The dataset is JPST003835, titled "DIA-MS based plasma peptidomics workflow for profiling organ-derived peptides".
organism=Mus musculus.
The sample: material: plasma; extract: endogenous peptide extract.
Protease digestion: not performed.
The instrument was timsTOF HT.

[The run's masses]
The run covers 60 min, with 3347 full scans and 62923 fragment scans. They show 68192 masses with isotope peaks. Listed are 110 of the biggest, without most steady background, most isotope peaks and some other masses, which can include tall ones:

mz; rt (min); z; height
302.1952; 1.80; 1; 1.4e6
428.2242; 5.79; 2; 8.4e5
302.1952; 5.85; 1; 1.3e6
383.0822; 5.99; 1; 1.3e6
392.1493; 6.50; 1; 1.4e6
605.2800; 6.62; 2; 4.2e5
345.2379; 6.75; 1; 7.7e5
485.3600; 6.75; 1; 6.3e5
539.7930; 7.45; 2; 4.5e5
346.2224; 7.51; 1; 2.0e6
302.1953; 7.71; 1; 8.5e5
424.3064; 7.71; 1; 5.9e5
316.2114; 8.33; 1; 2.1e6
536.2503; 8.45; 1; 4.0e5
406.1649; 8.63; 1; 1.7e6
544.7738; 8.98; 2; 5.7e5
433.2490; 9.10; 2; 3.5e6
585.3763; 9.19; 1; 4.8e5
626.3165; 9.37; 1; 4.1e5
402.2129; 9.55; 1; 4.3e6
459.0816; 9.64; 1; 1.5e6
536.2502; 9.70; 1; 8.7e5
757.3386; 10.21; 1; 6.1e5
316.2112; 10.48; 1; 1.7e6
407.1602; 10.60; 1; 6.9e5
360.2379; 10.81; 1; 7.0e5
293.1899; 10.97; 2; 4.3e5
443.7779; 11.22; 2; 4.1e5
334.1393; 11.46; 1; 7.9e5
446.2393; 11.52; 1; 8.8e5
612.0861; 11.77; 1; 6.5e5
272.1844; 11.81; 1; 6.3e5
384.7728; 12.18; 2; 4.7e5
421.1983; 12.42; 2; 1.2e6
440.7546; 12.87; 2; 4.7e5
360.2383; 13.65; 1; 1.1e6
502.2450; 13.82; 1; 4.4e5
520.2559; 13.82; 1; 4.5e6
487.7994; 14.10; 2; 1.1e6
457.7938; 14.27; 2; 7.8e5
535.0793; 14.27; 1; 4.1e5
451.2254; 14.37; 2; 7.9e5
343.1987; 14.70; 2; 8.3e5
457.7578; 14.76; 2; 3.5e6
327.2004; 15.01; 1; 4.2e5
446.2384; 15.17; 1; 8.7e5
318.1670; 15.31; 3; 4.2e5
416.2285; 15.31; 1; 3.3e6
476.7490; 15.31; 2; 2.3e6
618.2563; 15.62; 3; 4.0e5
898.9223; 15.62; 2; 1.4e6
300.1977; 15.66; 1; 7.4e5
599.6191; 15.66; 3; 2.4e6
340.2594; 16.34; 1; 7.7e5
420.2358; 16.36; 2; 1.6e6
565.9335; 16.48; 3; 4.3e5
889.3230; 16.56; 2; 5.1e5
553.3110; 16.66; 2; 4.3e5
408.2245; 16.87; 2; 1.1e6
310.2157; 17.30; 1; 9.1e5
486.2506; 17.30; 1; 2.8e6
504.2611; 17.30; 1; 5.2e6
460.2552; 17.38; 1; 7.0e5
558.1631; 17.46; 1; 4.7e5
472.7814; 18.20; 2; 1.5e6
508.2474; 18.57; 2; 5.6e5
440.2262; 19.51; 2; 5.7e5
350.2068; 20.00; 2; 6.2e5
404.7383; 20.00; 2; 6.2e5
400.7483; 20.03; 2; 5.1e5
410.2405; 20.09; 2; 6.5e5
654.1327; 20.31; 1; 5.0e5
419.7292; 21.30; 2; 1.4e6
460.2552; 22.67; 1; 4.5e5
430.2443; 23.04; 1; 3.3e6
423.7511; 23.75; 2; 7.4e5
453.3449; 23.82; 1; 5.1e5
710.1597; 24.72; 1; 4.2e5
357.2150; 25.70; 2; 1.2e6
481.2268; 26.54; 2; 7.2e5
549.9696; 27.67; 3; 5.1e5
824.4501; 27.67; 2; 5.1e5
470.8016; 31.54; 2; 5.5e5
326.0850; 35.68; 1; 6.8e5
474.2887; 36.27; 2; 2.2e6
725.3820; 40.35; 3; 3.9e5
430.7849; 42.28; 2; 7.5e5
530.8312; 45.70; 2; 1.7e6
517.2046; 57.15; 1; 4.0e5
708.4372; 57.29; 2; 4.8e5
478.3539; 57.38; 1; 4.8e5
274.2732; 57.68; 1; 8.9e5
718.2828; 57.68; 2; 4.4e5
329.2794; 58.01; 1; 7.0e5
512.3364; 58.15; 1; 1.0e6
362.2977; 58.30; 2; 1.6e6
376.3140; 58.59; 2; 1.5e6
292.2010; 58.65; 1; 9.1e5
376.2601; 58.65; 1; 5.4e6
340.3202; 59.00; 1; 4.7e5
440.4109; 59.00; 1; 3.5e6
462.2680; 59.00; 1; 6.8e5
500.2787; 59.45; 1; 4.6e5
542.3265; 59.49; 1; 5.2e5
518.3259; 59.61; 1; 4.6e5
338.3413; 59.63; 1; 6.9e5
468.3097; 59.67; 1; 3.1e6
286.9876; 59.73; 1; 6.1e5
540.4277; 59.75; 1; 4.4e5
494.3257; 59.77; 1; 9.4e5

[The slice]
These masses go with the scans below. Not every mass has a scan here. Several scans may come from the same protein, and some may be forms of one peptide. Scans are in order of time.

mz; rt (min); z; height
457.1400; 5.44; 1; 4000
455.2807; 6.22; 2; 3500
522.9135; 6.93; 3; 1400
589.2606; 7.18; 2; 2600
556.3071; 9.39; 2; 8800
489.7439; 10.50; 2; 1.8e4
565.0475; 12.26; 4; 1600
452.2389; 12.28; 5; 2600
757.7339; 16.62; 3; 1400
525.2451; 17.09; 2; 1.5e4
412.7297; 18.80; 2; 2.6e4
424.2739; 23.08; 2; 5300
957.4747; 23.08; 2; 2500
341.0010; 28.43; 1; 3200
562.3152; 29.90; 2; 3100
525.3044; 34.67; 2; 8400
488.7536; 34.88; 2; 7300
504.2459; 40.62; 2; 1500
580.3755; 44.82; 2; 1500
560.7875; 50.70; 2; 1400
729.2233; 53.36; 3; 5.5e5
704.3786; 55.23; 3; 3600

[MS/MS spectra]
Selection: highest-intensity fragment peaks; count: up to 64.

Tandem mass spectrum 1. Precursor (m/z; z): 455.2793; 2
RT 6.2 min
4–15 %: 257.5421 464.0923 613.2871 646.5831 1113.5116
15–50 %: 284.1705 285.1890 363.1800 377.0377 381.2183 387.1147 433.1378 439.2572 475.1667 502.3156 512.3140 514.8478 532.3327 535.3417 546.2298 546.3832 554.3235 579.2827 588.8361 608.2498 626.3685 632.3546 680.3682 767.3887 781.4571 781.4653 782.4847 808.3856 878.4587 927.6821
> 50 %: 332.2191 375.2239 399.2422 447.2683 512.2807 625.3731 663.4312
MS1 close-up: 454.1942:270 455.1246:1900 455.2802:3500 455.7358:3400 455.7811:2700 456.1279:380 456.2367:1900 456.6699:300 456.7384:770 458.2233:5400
Ranked matches: {"KGVIHKDL": 0.98}
Fragment matches: [(375.2239, "y3"), (512.2807, "y4"), (625.3731, "y5"), (781.4571, "y7"), (285.1890, "b3"), (535.3417, "b5"), (663.4312, "b6"), (332.2191, "b6++"), (381.2183, "b7-NH3++")]

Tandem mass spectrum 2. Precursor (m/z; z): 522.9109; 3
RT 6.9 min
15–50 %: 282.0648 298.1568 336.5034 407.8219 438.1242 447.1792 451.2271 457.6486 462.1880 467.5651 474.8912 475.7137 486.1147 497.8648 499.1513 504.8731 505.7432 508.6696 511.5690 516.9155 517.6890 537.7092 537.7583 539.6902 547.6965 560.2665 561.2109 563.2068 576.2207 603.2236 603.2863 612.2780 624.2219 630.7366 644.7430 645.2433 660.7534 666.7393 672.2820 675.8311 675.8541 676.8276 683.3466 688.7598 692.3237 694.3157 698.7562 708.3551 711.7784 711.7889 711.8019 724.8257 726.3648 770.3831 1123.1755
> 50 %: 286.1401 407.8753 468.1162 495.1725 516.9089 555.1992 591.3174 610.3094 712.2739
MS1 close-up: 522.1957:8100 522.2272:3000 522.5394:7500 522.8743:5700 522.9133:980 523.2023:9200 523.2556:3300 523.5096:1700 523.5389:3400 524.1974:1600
Ranked matches: {"TDMKEANWKNSDK": 0.60}
Fragment matches: [(591.3174, "y5"), (610.3094, "y10++"), (675.8311, "y11++"), (724.8257, "y12-NH3++"), (516.9089, "prec-H2O+++")]

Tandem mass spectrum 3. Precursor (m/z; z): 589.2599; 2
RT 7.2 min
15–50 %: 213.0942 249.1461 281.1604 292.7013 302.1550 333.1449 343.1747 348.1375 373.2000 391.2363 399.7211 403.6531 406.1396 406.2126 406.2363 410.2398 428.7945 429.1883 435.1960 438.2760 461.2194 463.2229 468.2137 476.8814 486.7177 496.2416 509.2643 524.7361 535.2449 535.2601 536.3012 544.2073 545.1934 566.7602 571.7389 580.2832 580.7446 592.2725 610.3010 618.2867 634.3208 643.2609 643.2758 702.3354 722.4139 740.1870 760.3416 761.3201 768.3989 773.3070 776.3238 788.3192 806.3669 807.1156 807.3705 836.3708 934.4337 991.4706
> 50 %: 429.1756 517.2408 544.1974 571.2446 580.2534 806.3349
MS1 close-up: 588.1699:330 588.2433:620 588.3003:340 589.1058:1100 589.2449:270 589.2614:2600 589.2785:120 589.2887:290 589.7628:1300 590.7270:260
Ranked matches: {"[Acetyl]-SGGKYVDSEGH": 0.99}
Fragment matches: [(213.0942, "y2"), (429.1756, "y4"), (544.1974, "y5"), (643.2609, "y6"), (806.3349, "y7"), (934.4337, "y8"), (524.7361, "y10++"), (535.2449, "b5"), (634.3208, "b6"), (836.3708, "b8"), (788.3192, "y7-H2O"), (517.2408, "b5-H2O"), (580.2534, "prec-H2O++"), (580.7446, "prec-NH3++")]

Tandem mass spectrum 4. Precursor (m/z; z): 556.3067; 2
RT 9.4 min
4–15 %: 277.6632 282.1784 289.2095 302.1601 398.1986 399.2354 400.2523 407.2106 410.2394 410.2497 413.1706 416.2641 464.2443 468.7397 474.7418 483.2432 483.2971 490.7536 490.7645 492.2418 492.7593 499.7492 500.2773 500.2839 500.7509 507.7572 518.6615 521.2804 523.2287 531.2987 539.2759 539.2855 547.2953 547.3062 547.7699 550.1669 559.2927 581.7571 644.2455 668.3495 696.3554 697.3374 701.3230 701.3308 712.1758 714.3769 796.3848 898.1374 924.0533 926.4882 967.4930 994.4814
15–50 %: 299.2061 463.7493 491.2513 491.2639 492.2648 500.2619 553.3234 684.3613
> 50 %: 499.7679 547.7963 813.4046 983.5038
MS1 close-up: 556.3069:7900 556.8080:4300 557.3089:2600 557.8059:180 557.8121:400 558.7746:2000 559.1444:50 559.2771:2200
Ranked matches: {"KGIEMHQRL": 0.99}
Fragment matches: [(416.2641, "y3"), (553.3234, "y4"), (684.3613, "y5"), (813.4046, "y6"), (407.2106, "y6++"), (926.4882, "y7"), (463.7493, "y7++"), (983.5038, "y8"), (492.2648, "y8++"), (299.2061, "b3"), (559.2927, "b5"), (696.3554, "b6"), (490.7536, "b8++"), (399.2354, "y3-NH3"), (796.3848, "y6-NH3"), (398.1986, "y6-H2O++"), (282.1784, "b3-NH3"), (410.2394, "b4-H2O"), (531.2987, "a5"), (547.2953, "prec-H2O++"), (547.7963, "prec-NH3++")]

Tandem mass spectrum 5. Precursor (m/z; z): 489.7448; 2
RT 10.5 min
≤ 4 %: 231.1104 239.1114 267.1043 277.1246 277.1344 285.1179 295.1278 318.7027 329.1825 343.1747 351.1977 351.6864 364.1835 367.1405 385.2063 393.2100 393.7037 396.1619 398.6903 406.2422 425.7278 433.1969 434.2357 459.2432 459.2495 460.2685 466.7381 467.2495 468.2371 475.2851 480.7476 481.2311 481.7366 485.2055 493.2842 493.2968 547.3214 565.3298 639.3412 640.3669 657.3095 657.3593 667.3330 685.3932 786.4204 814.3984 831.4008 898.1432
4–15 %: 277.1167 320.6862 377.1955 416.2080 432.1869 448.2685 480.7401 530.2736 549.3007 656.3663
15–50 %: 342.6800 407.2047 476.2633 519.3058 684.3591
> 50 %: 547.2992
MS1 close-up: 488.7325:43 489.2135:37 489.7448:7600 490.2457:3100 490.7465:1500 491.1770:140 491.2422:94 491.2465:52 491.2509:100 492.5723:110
Ranked matches: {"RGYVAHEF": 0.99}
Fragment matches: [(295.1278, "y2"), (432.1869, "y3"), (377.1955, "b3"), (476.2633, "b4"), (547.2992, "b5"), (684.3591, "b6"), (342.6800, "b6++"), (407.2047, "b7++"), (277.1167, "y2-H2O"), (485.2055, "y4-H2O"), (459.2432, "b4-NH3"), (530.2736, "b5-NH3"), (667.3330, "b6-NH3"), (398.6903, "b7-NH3++"), (448.2685, "a4"), (519.3058, "a5"), (656.3663, "a6"), (480.7401, "prec-H2O++"), (481.2311, "prec-NH3++")]

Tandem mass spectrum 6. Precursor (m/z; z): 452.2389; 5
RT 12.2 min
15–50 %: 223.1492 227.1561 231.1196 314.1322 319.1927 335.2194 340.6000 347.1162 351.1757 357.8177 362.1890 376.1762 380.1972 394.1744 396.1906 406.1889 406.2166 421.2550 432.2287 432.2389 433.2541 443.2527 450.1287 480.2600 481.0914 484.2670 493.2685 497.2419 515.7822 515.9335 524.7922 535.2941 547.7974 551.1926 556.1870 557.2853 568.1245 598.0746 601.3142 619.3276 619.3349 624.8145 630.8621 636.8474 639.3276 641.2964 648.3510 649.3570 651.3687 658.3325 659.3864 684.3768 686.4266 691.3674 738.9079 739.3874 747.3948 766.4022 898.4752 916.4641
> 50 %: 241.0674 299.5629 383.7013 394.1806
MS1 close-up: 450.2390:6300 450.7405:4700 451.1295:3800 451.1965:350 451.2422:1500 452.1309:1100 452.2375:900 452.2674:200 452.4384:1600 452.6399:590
Ranked matches: {"HLEVFSPRNEGKPFPKHTH": 0.90}
Fragment matches: [(394.1806, "y3"), (619.3276, "y5"), (766.4022, "y6"), (383.7013, "y6++"), (432.2287, "y7++"), (524.7922, "y9++"), (380.1972, "b3"), (376.1762, "y3-H2O"), (601.3142, "y5-H2O"), (515.7822, "y9-H2O++"), (362.1890, "b3-H2O"), (624.8145, "b11-H2O++"), (497.2419, "int. PRNE")]

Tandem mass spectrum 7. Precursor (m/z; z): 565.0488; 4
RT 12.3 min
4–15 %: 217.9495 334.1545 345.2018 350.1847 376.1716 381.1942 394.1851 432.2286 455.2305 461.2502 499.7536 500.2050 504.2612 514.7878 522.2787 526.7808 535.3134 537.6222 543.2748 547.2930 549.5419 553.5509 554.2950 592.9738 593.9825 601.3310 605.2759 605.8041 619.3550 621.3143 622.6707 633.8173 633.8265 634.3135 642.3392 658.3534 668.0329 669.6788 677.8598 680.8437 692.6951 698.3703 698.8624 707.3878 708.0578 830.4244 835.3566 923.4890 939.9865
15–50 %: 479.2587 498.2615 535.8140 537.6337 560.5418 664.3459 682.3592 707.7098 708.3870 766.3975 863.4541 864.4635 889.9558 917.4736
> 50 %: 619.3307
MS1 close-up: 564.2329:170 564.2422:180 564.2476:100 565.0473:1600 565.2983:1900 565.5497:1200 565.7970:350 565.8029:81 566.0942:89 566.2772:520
The same neutral mass as scan 6, at another charge and at about the same time. Shared peaks include that scan's y3, y5, y6 and y7++.
Ranked matches: {"HLEVFSPRNEGKPFPKHTH": 0.90}
Fragment matches: [(394.1851, "y3"), (522.2787, "y4"), (619.3307, "y5"), (766.3975, "y6"), (863.4541, "y7"), (432.2286, "y7++"), (889.9558, "y15++"), (669.6788, "y17+++"), (479.2587, "b4"), (633.8173, "b11++"), (376.1716, "y3-H2O"), (504.2612, "y4-H2O"), (601.3310, "y5-H2O"), (461.2502, "b4-H2O"), (923.4890, "b16-H2O++"), (560.5418, "prec-H2O++++"), (682.3592, "int. PRNEGK"), (708.3870, "int. PFPKHT"), (634.3135, "b11++ isotope"), (864.4635, "y7 isotope")]

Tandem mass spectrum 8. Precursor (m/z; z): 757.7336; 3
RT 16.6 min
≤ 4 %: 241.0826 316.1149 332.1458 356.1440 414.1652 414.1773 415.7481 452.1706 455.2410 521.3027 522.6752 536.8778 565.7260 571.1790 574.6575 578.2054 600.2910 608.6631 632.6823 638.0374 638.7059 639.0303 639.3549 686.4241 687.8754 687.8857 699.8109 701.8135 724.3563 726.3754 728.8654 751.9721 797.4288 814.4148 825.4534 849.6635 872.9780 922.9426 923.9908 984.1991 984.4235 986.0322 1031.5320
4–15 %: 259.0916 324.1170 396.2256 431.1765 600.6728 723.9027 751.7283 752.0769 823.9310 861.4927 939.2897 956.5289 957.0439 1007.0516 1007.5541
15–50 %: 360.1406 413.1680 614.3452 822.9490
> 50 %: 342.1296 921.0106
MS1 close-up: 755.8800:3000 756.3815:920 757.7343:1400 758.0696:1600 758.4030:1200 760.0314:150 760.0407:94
Ranked matches: {"[Acetyl]-SETAPVAQAASTATEKPAAAKKT": 0.90}
Fragment matches: [(686.4241, "y7"), (687.8857, "y14++"), (822.9490, "y17++"), (921.0106, "y19++"), (956.5289, "y20++"), (1007.0516, "y21++"), (259.0916, "b2"), (360.1406, "b3"), (431.1765, "b4"), (241.0826, "b2-H2O"), (342.1296, "b3-H2O"), (413.1680, "b4-H2O"), (332.1458, "a3"), (751.7283, "prec-H2O+++"), (396.2256, "int. PVAQ"), (1007.5541, "y21++ isotope")]

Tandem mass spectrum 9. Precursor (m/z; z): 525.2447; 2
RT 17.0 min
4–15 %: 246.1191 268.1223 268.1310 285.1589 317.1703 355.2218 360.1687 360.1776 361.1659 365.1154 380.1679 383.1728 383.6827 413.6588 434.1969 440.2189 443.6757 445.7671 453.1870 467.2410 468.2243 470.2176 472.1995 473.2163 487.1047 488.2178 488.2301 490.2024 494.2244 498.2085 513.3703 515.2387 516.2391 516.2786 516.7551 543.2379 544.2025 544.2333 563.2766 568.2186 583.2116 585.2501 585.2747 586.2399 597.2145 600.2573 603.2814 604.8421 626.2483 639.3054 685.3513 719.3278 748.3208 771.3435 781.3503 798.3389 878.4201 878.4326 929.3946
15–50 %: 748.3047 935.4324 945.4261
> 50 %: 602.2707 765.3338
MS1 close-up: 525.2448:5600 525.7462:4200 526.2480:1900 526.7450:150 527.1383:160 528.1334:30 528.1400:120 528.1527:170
Ranked matches: {"NGLYNQHGF": 0.99}
Fragment matches: [(360.1687, "y3"), (488.2301, "y4"), (602.2707, "y5"), (765.3338, "y6"), (383.1728, "y6++"), (878.4201, "y7"), (935.4324, "y8"), (468.2243, "y8++"), (285.1589, "b3"), (470.2176, "y4-H2O"), (585.2501, "y5-NH3"), (748.3047, "y6-NH3"), (268.1310, "b3-NH3"), (434.1969, "b8-NH3++"), (516.2391, "prec-H2O++"), (380.1679, "int. NQH"), (543.2379, "int. YNQH")]

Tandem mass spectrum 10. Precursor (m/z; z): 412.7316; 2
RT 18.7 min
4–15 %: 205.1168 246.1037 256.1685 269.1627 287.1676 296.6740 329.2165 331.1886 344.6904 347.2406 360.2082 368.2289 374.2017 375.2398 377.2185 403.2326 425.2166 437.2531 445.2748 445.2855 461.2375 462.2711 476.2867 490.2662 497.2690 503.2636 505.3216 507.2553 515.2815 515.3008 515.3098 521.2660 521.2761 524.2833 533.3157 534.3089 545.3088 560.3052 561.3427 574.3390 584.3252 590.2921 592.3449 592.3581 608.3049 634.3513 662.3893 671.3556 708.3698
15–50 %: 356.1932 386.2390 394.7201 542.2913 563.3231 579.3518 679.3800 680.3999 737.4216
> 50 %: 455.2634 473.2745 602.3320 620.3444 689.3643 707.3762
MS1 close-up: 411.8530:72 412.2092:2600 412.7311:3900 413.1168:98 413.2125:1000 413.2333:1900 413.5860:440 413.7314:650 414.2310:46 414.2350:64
Ranked matches: {"SGTKVFSV": 0.99}
Fragment matches: [(205.1168, "y2"), (579.3518, "y5"), (680.3999, "y6"), (737.4216, "y7"), (374.2017, "b4"), (473.2745, "b5"), (620.3444, "b6"), (707.3762, "b7"), (561.3427, "y5-H2O"), (662.3893, "y6-H2O"), (360.2082, "y7-H2O++"), (356.1932, "b4-H2O"), (455.2634, "b5-H2O"), (602.3320, "b6-H2O"), (689.3643, "b7-H2O"), (445.2748, "a5"), (592.3449, "a6"), (679.3800, "a7"), (329.2165, "int. TKV"), (375.2398, "int. KVF"), (386.2390, "int. GTKV"), (462.2711, "int. KVFS"), (476.2867, "int. TKVF")]

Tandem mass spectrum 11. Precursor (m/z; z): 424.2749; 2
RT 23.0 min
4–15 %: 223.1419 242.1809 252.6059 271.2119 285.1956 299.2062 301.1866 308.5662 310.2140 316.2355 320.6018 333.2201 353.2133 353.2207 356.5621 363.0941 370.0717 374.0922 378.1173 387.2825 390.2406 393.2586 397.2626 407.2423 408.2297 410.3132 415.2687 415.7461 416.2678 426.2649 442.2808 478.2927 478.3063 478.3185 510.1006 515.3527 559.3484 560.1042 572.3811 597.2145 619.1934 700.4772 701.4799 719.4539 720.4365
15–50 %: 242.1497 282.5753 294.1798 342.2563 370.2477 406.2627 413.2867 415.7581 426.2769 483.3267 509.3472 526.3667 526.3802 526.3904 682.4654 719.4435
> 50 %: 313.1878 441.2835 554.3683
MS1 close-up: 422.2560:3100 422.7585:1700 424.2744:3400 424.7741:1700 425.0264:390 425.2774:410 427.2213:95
Ranked matches: {"KGLAALKF": 0.95}
Fragment matches: [(294.1798, "y2"), (478.3063, "y4"), (719.4435, "y7"), (299.2062, "b3"), (370.2477, "b4"), (441.2835, "b5"), (554.3683, "b6"), (682.4654, "b7"), (390.2406, "y3-NH3"), (353.2207, "b4-NH3"), (333.2201, "b7-NH3++"), (271.2119, "a3"), (413.2867, "a5"), (415.2687, "prec-H2O++"), (415.7581, "prec-NH3++"), (242.1497, "int. GLA"), (313.1878, "int. GLAA")]

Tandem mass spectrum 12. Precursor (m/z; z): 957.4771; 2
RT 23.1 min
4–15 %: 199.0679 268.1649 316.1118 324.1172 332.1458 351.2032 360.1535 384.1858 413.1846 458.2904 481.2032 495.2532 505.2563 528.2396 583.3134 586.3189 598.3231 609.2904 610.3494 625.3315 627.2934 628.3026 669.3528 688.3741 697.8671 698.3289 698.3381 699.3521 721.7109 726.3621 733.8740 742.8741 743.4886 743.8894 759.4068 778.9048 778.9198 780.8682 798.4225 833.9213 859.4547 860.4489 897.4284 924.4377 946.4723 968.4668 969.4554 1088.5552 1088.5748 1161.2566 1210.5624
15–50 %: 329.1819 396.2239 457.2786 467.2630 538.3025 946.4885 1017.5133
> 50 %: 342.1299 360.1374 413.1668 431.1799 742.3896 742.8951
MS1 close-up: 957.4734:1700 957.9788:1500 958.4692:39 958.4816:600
Against scan 8, the neutral mass is about 357.24 Da lighter. The peaks in common include scan 8's b3 and b4. Moved by the same mass, divided by the ion's charge: that scan's y7 to 329.1819 (y4 here), y19++ to 742.3896 (y16++ here).
Ranked matches: {"[Acetyl]-SETAPVAQAASTATEKPAAA": 0.99}
Fragment matches: [(329.1819, "y4"), (457.2786, "y5"), (586.3189, "y6"), (859.4547, "y9"), (946.4885, "y10"), (1017.5133, "y11"), (1088.5552, "y12"), (742.3896, "y16++"), (360.1374, "b3"), (431.1799, "b4"), (528.2396, "b5"), (627.2934, "b6"), (698.3381, "b7"), (897.4284, "b9"), (968.4668, "b10"), (669.3528, "y7-H2O"), (733.8740, "y16-NH3++"), (342.1299, "b3-H2O"), (413.1668, "b4-H2O"), (609.2904, "b6-H2O"), (1210.5624, "b13-NH3"), (332.1458, "a3"), (268.1649, "int. APV"), (396.2239, "int. PVAQ"), (467.2630, "int. PVAQA"), (742.8951, "y16++ isotope")]

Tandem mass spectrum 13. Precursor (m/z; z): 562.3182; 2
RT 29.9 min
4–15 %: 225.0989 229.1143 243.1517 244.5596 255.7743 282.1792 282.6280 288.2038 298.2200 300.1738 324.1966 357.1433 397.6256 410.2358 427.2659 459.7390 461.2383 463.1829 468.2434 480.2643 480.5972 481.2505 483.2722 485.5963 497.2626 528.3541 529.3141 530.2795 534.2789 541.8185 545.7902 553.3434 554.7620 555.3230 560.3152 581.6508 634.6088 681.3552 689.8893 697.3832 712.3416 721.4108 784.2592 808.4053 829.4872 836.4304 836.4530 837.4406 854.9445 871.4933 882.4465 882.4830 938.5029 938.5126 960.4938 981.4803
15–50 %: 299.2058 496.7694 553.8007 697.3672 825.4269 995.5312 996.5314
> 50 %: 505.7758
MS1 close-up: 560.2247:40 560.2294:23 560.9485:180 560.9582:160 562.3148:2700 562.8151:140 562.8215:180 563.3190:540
Ranked matches: {"KGIQFFDRI": 0.99}
Fragment matches: [(288.2038, "y2"), (697.3672, "y5"), (825.4269, "y6"), (938.5126, "y7"), (995.5312, "y8"), (299.2058, "b3"), (427.2659, "b4"), (721.4108, "b6"), (836.4304, "b7"), (496.7694, "b8++"), (808.4053, "y6-NH3"), (282.1792, "b3-NH3"), (410.2358, "b4-NH3"), (553.8007, "prec-NH3++"), (996.5314, "y8 isotope")]

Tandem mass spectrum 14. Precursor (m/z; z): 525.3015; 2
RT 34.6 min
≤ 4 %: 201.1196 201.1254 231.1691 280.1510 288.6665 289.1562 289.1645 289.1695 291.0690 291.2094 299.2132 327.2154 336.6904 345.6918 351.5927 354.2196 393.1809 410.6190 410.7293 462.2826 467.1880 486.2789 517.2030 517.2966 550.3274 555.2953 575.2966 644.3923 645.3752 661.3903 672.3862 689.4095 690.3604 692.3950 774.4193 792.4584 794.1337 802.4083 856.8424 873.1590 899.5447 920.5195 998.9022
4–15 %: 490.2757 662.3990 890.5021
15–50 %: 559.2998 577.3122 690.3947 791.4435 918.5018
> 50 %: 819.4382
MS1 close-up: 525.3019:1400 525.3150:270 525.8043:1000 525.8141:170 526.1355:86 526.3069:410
Ranked matches: {"RGLYSIEVL": 0.99}
Fragment matches: [(231.1691, "y2"), (327.2154, "b3"), (490.2757, "b4"), (577.3122, "b5"), (289.1562, "b5++"), (690.3947, "b6"), (819.4382, "b7"), (918.5018, "b8"), (559.2998, "b5-H2O"), (280.1510, "b5-H2O++"), (672.3862, "b6-H2O"), (336.6904, "b6-H2O++"), (802.4083, "b7-NH3"), (299.2132, "a3"), (462.2826, "a4"), (662.3990, "a6"), (791.4435, "a7"), (201.1254, "int. SI")]

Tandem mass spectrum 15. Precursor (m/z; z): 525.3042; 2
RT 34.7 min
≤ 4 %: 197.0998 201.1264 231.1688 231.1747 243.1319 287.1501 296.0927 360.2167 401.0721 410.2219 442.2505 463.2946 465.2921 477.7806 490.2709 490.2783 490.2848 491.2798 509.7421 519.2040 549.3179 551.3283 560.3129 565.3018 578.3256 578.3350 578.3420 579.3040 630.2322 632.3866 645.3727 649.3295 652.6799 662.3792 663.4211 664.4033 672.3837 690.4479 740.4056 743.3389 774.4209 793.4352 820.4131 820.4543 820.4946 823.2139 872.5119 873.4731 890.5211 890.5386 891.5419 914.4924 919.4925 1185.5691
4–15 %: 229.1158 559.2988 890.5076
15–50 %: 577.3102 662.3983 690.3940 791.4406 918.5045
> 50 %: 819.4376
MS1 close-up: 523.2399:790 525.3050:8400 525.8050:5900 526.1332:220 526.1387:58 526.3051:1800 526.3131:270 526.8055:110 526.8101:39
Same precursor as scan 14 and at about the same time. The peaks in common include that scan's b4, b5, b6, b7, b8 and y2.
Ranked matches: {"RGLYSIEVL": 0.95}
Fragment matches: [(231.1688, "y2"), (360.2167, "y3"), (490.2783, "b4"), (577.3102, "b5"), (690.3940, "b6"), (819.4376, "b7"), (410.2219, "b7++"), (918.5045, "b8"), (559.2988, "b5-H2O"), (672.3837, "b6-H2O"), (549.3179, "a5"), (662.3983, "a6"), (791.4406, "a7"), (890.5076, "a8"), (243.1319, "int. IE")]

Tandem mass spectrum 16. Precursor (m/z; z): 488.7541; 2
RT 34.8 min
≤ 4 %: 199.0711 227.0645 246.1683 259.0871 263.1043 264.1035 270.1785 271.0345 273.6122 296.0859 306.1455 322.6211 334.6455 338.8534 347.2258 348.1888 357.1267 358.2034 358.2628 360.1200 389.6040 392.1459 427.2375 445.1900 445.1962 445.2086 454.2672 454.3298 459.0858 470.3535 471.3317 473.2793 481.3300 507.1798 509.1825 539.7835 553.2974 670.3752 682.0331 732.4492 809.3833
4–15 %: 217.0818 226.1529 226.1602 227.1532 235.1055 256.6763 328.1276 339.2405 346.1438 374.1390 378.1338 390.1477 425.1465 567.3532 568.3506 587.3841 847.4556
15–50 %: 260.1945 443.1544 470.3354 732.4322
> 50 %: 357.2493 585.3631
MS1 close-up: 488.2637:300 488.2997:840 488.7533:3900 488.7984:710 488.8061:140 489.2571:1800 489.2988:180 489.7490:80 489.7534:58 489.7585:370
Ranked matches: {"EDFDLPKL": 0.99}
Fragment matches: [(260.1945, "y2"), (357.2493, "y3"), (470.3354, "y4"), (585.3631, "y5"), (732.4322, "y6"), (847.4556, "y7"), (392.1459, "b3"), (507.1798, "b4"), (339.2405, "y3-H2O"), (227.1532, "y4-NH3++"), (567.3532, "y5-H2O"), (358.2034, "y6-NH3++"), (227.0645, "b2-H2O"), (374.1390, "b3-H2O"), (217.0818, "a2"), (263.1043, "int. DF"), (378.1338, "int. DFD"), (454.2672, "int. DLPK")]

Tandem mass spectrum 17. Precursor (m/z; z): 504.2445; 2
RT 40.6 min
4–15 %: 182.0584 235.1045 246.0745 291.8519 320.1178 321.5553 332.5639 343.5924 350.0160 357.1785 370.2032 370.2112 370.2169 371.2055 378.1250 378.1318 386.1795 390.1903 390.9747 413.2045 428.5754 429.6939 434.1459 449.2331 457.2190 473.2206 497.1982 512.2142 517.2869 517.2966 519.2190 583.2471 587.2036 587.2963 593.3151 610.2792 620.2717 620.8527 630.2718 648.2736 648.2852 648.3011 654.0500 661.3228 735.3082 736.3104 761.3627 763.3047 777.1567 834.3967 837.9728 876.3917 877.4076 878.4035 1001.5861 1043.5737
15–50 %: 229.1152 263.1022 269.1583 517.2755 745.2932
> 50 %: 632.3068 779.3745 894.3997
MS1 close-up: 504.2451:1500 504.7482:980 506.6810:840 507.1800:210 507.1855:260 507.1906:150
Ranked matches: {"IDFDFTHL": 0.99}
Fragment matches: [(269.1583, "y2"), (370.2112, "y3"), (517.2755, "y4"), (632.3068, "y5"), (779.3745, "y6"), (390.1903, "y6++"), (894.3997, "y7"), (229.1152, "b2"), (876.3917, "b7"), (761.3627, "y6-H2O"), (620.2717, "b5-H2O"), (429.6939, "b7-H2O++"), (263.1022, "int. DF"), (378.1318, "int. DFD"), (386.1795, "int. FTH")]

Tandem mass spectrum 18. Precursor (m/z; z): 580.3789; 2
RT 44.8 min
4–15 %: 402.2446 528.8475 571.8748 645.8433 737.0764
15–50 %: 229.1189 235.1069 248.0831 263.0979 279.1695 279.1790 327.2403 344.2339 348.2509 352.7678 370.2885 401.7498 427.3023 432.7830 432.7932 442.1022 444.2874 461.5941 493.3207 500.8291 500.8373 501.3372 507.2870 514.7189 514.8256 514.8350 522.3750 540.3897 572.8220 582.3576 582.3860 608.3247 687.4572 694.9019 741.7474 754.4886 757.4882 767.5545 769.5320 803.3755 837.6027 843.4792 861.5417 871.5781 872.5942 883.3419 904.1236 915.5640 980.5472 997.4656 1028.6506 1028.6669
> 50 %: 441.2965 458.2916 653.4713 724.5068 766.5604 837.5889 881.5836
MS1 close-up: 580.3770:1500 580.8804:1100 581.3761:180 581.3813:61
Ranked matches: {"KGLKLIIDFI": 0.99}
Fragment matches: [(279.1695, "y2"), (507.2870, "y4"), (861.5417, "y7"), (427.3023, "b4"), (540.3897, "b5"), (653.4713, "b6"), (327.2403, "b6++"), (766.5604, "b7"), (881.5836, "b8"), (441.2965, "b8++"), (1028.6506, "b9"), (514.8256, "b9++"), (522.3750, "b5-H2O"), (432.7830, "b8-NH3++")]

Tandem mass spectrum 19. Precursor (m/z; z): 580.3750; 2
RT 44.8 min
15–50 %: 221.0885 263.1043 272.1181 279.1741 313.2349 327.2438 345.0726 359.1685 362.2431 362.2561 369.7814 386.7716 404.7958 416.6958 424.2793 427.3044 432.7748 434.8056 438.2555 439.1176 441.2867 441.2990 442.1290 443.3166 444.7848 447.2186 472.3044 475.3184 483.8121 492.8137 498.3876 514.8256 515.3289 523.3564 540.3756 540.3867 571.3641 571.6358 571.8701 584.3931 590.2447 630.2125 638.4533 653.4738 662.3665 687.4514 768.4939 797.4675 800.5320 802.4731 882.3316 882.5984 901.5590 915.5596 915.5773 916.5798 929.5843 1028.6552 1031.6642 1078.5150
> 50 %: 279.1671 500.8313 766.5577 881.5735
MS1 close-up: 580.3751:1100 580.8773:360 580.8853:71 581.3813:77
Same precursor as scan 18 and at about the same time. Recurring here: scan 18's b6, b6++, b7, b8, b8++, b9, b9++ and y2.
Ranked matches: {"KGLKLIIDFI": 0.99}
Fragment matches: [(279.1671, "y2"), (1031.6642, "y9"), (427.3044, "b4"), (540.3867, "b5"), (653.4738, "b6"), (327.2438, "b6++"), (766.5577, "b7"), (881.5735, "b8"), (441.2990, "b8++"), (1028.6552, "b9"), (514.8256, "b9++"), (523.3564, "b5-NH3"), (432.7748, "b8-NH3++"), (571.3641, "prec-H2O++"), (571.8701, "prec-NH3++"), (515.3289, "b9++ isotope")]

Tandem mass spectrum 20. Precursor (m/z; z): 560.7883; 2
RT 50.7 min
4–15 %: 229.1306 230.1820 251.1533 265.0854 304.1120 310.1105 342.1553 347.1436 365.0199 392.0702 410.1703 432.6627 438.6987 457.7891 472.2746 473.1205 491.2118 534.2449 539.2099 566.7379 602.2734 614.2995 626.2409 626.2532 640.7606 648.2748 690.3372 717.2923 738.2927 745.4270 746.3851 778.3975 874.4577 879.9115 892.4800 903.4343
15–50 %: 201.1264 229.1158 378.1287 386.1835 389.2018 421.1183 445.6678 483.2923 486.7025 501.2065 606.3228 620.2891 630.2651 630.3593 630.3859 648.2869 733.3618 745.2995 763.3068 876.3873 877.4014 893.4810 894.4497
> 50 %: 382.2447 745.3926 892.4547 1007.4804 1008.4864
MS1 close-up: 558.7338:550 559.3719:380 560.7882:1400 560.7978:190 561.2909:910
Relative to scan 17, the neutral mass is about 113.09 Da heavier. The peaks in common include scan 17's b2 and b7. Shifted by that mass: scan 17's y2 to 382.2447 (y3 here), y3 to 483.2923 (y4 here), y4 to 630.3593 (y5 here), y5 to 745.3926 (y6 here), y6 to 892.4547 (y7 here).
Ranked matches: {"IDFDFTHLL": 0.99}
Fragment matches: [(382.2447, "y3"), (483.2923, "y4"), (630.3593, "y5"), (745.3926, "y6"), (892.4547, "y7"), (1007.4804, "y8"), (229.1158, "b2"), (491.2118, "b4"), (876.3873, "b7"), (438.6987, "b7++"), (378.1287, "int. DFD"), (386.1835, "int. FTH"), (410.1703, "int. FDF"), (501.2065, "int. DFTH"), (1008.4864, "y8 isotope")]

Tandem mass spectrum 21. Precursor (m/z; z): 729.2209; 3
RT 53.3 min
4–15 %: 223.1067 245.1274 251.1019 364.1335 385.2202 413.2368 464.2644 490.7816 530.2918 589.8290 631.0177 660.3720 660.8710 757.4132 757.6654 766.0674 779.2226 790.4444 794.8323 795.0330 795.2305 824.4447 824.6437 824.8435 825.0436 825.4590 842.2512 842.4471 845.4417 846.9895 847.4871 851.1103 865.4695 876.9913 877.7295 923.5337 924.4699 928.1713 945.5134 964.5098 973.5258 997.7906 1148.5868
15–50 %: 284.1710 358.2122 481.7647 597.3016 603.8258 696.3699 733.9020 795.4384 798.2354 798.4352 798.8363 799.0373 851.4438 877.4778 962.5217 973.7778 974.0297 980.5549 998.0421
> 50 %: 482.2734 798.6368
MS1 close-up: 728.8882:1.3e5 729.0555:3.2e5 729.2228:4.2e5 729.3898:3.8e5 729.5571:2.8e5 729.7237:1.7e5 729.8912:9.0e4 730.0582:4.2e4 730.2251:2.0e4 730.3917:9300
Ranked matches: unidentified

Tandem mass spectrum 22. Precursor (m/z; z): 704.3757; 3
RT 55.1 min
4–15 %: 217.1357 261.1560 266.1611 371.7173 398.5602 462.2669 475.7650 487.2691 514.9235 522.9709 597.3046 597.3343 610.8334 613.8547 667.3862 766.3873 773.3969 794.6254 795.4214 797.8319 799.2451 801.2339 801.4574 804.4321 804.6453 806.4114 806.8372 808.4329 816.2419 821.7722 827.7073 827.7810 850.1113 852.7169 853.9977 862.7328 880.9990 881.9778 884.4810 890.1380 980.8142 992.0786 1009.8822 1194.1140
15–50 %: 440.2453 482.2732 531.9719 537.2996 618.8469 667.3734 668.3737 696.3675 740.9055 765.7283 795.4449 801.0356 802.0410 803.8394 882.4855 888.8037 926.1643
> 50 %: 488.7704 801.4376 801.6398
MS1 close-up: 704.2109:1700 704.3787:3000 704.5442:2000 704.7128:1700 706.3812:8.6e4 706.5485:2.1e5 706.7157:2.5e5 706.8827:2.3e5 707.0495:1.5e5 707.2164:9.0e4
Ranked matches: unknown

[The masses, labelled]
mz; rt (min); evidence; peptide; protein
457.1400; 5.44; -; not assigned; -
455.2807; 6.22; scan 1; KGVIHKDL; Ripk1
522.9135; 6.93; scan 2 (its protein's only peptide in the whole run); TDMKEANWKNSDK (uncertain); Saa1, if the peptide is right (rests on one peptide)
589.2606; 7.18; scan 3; [Acetyl]-SGGKYVDSEGH; Cav1
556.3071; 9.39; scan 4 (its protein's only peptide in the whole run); KGIEMHQRL; Ei24 (rests on one peptide)
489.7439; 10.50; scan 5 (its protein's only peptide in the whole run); RGYVAHEF; Gldc (rests on one peptide)
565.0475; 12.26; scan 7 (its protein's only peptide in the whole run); HLEVFSPRNEGKPFPKHTH; Dsg2 (rests on one peptide)
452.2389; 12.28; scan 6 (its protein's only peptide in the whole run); HLEVFSPRNEGKPFPKHTH; Dsg2 (rests on one peptide)
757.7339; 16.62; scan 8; [Acetyl]-SETAPVAQAASTATEKPAAAKKT; H1-1
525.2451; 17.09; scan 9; NGLYNQHGF; Ripk1
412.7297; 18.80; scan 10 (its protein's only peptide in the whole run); SGTKVFSV; Myo18a (rests on one peptide)
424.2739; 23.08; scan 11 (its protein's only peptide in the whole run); KGLAALKF; Gart (rests on one peptide)
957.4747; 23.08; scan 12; [Acetyl]-SETAPVAQAASTATEKPAAA; H1-1
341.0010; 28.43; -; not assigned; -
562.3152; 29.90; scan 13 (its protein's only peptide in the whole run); KGIQFFDRI; Slc4a7 (rests on one peptide)
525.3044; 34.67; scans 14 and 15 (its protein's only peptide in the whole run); RGLYSIEVL; Nol11 (rests on one peptide)
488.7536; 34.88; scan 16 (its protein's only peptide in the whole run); EDFDLPKL; Togaram1 (rests on one peptide)
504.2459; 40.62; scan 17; IDFDFTHL; Diaph2
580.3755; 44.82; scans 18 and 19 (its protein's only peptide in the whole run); KGLKLIIDFI; Slc3a1 (rests on one peptide)
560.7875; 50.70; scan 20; IDFDFTHLL; Diaph2
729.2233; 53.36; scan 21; not assigned; -
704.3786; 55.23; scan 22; not assigned; -

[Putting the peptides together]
- Scans 1 and 9: 2 peptides of Receptor-interacting serine/threonine-protein kinase 1 (Ripk1, Q60855). These scans cover residues 132-139 and 462-470 of its 656 residues.
- Scans 8 and 12: 2 peptides of Histone H1.1 (H1-1, P43275). These scans cover residues 2-24 of its 213 residues.
- Scans 17 and 20: 2 peptides of Protein diaphanous homolog 2 (Diaph2, O70566). These scans cover residues 472-480 of its 1098 residues.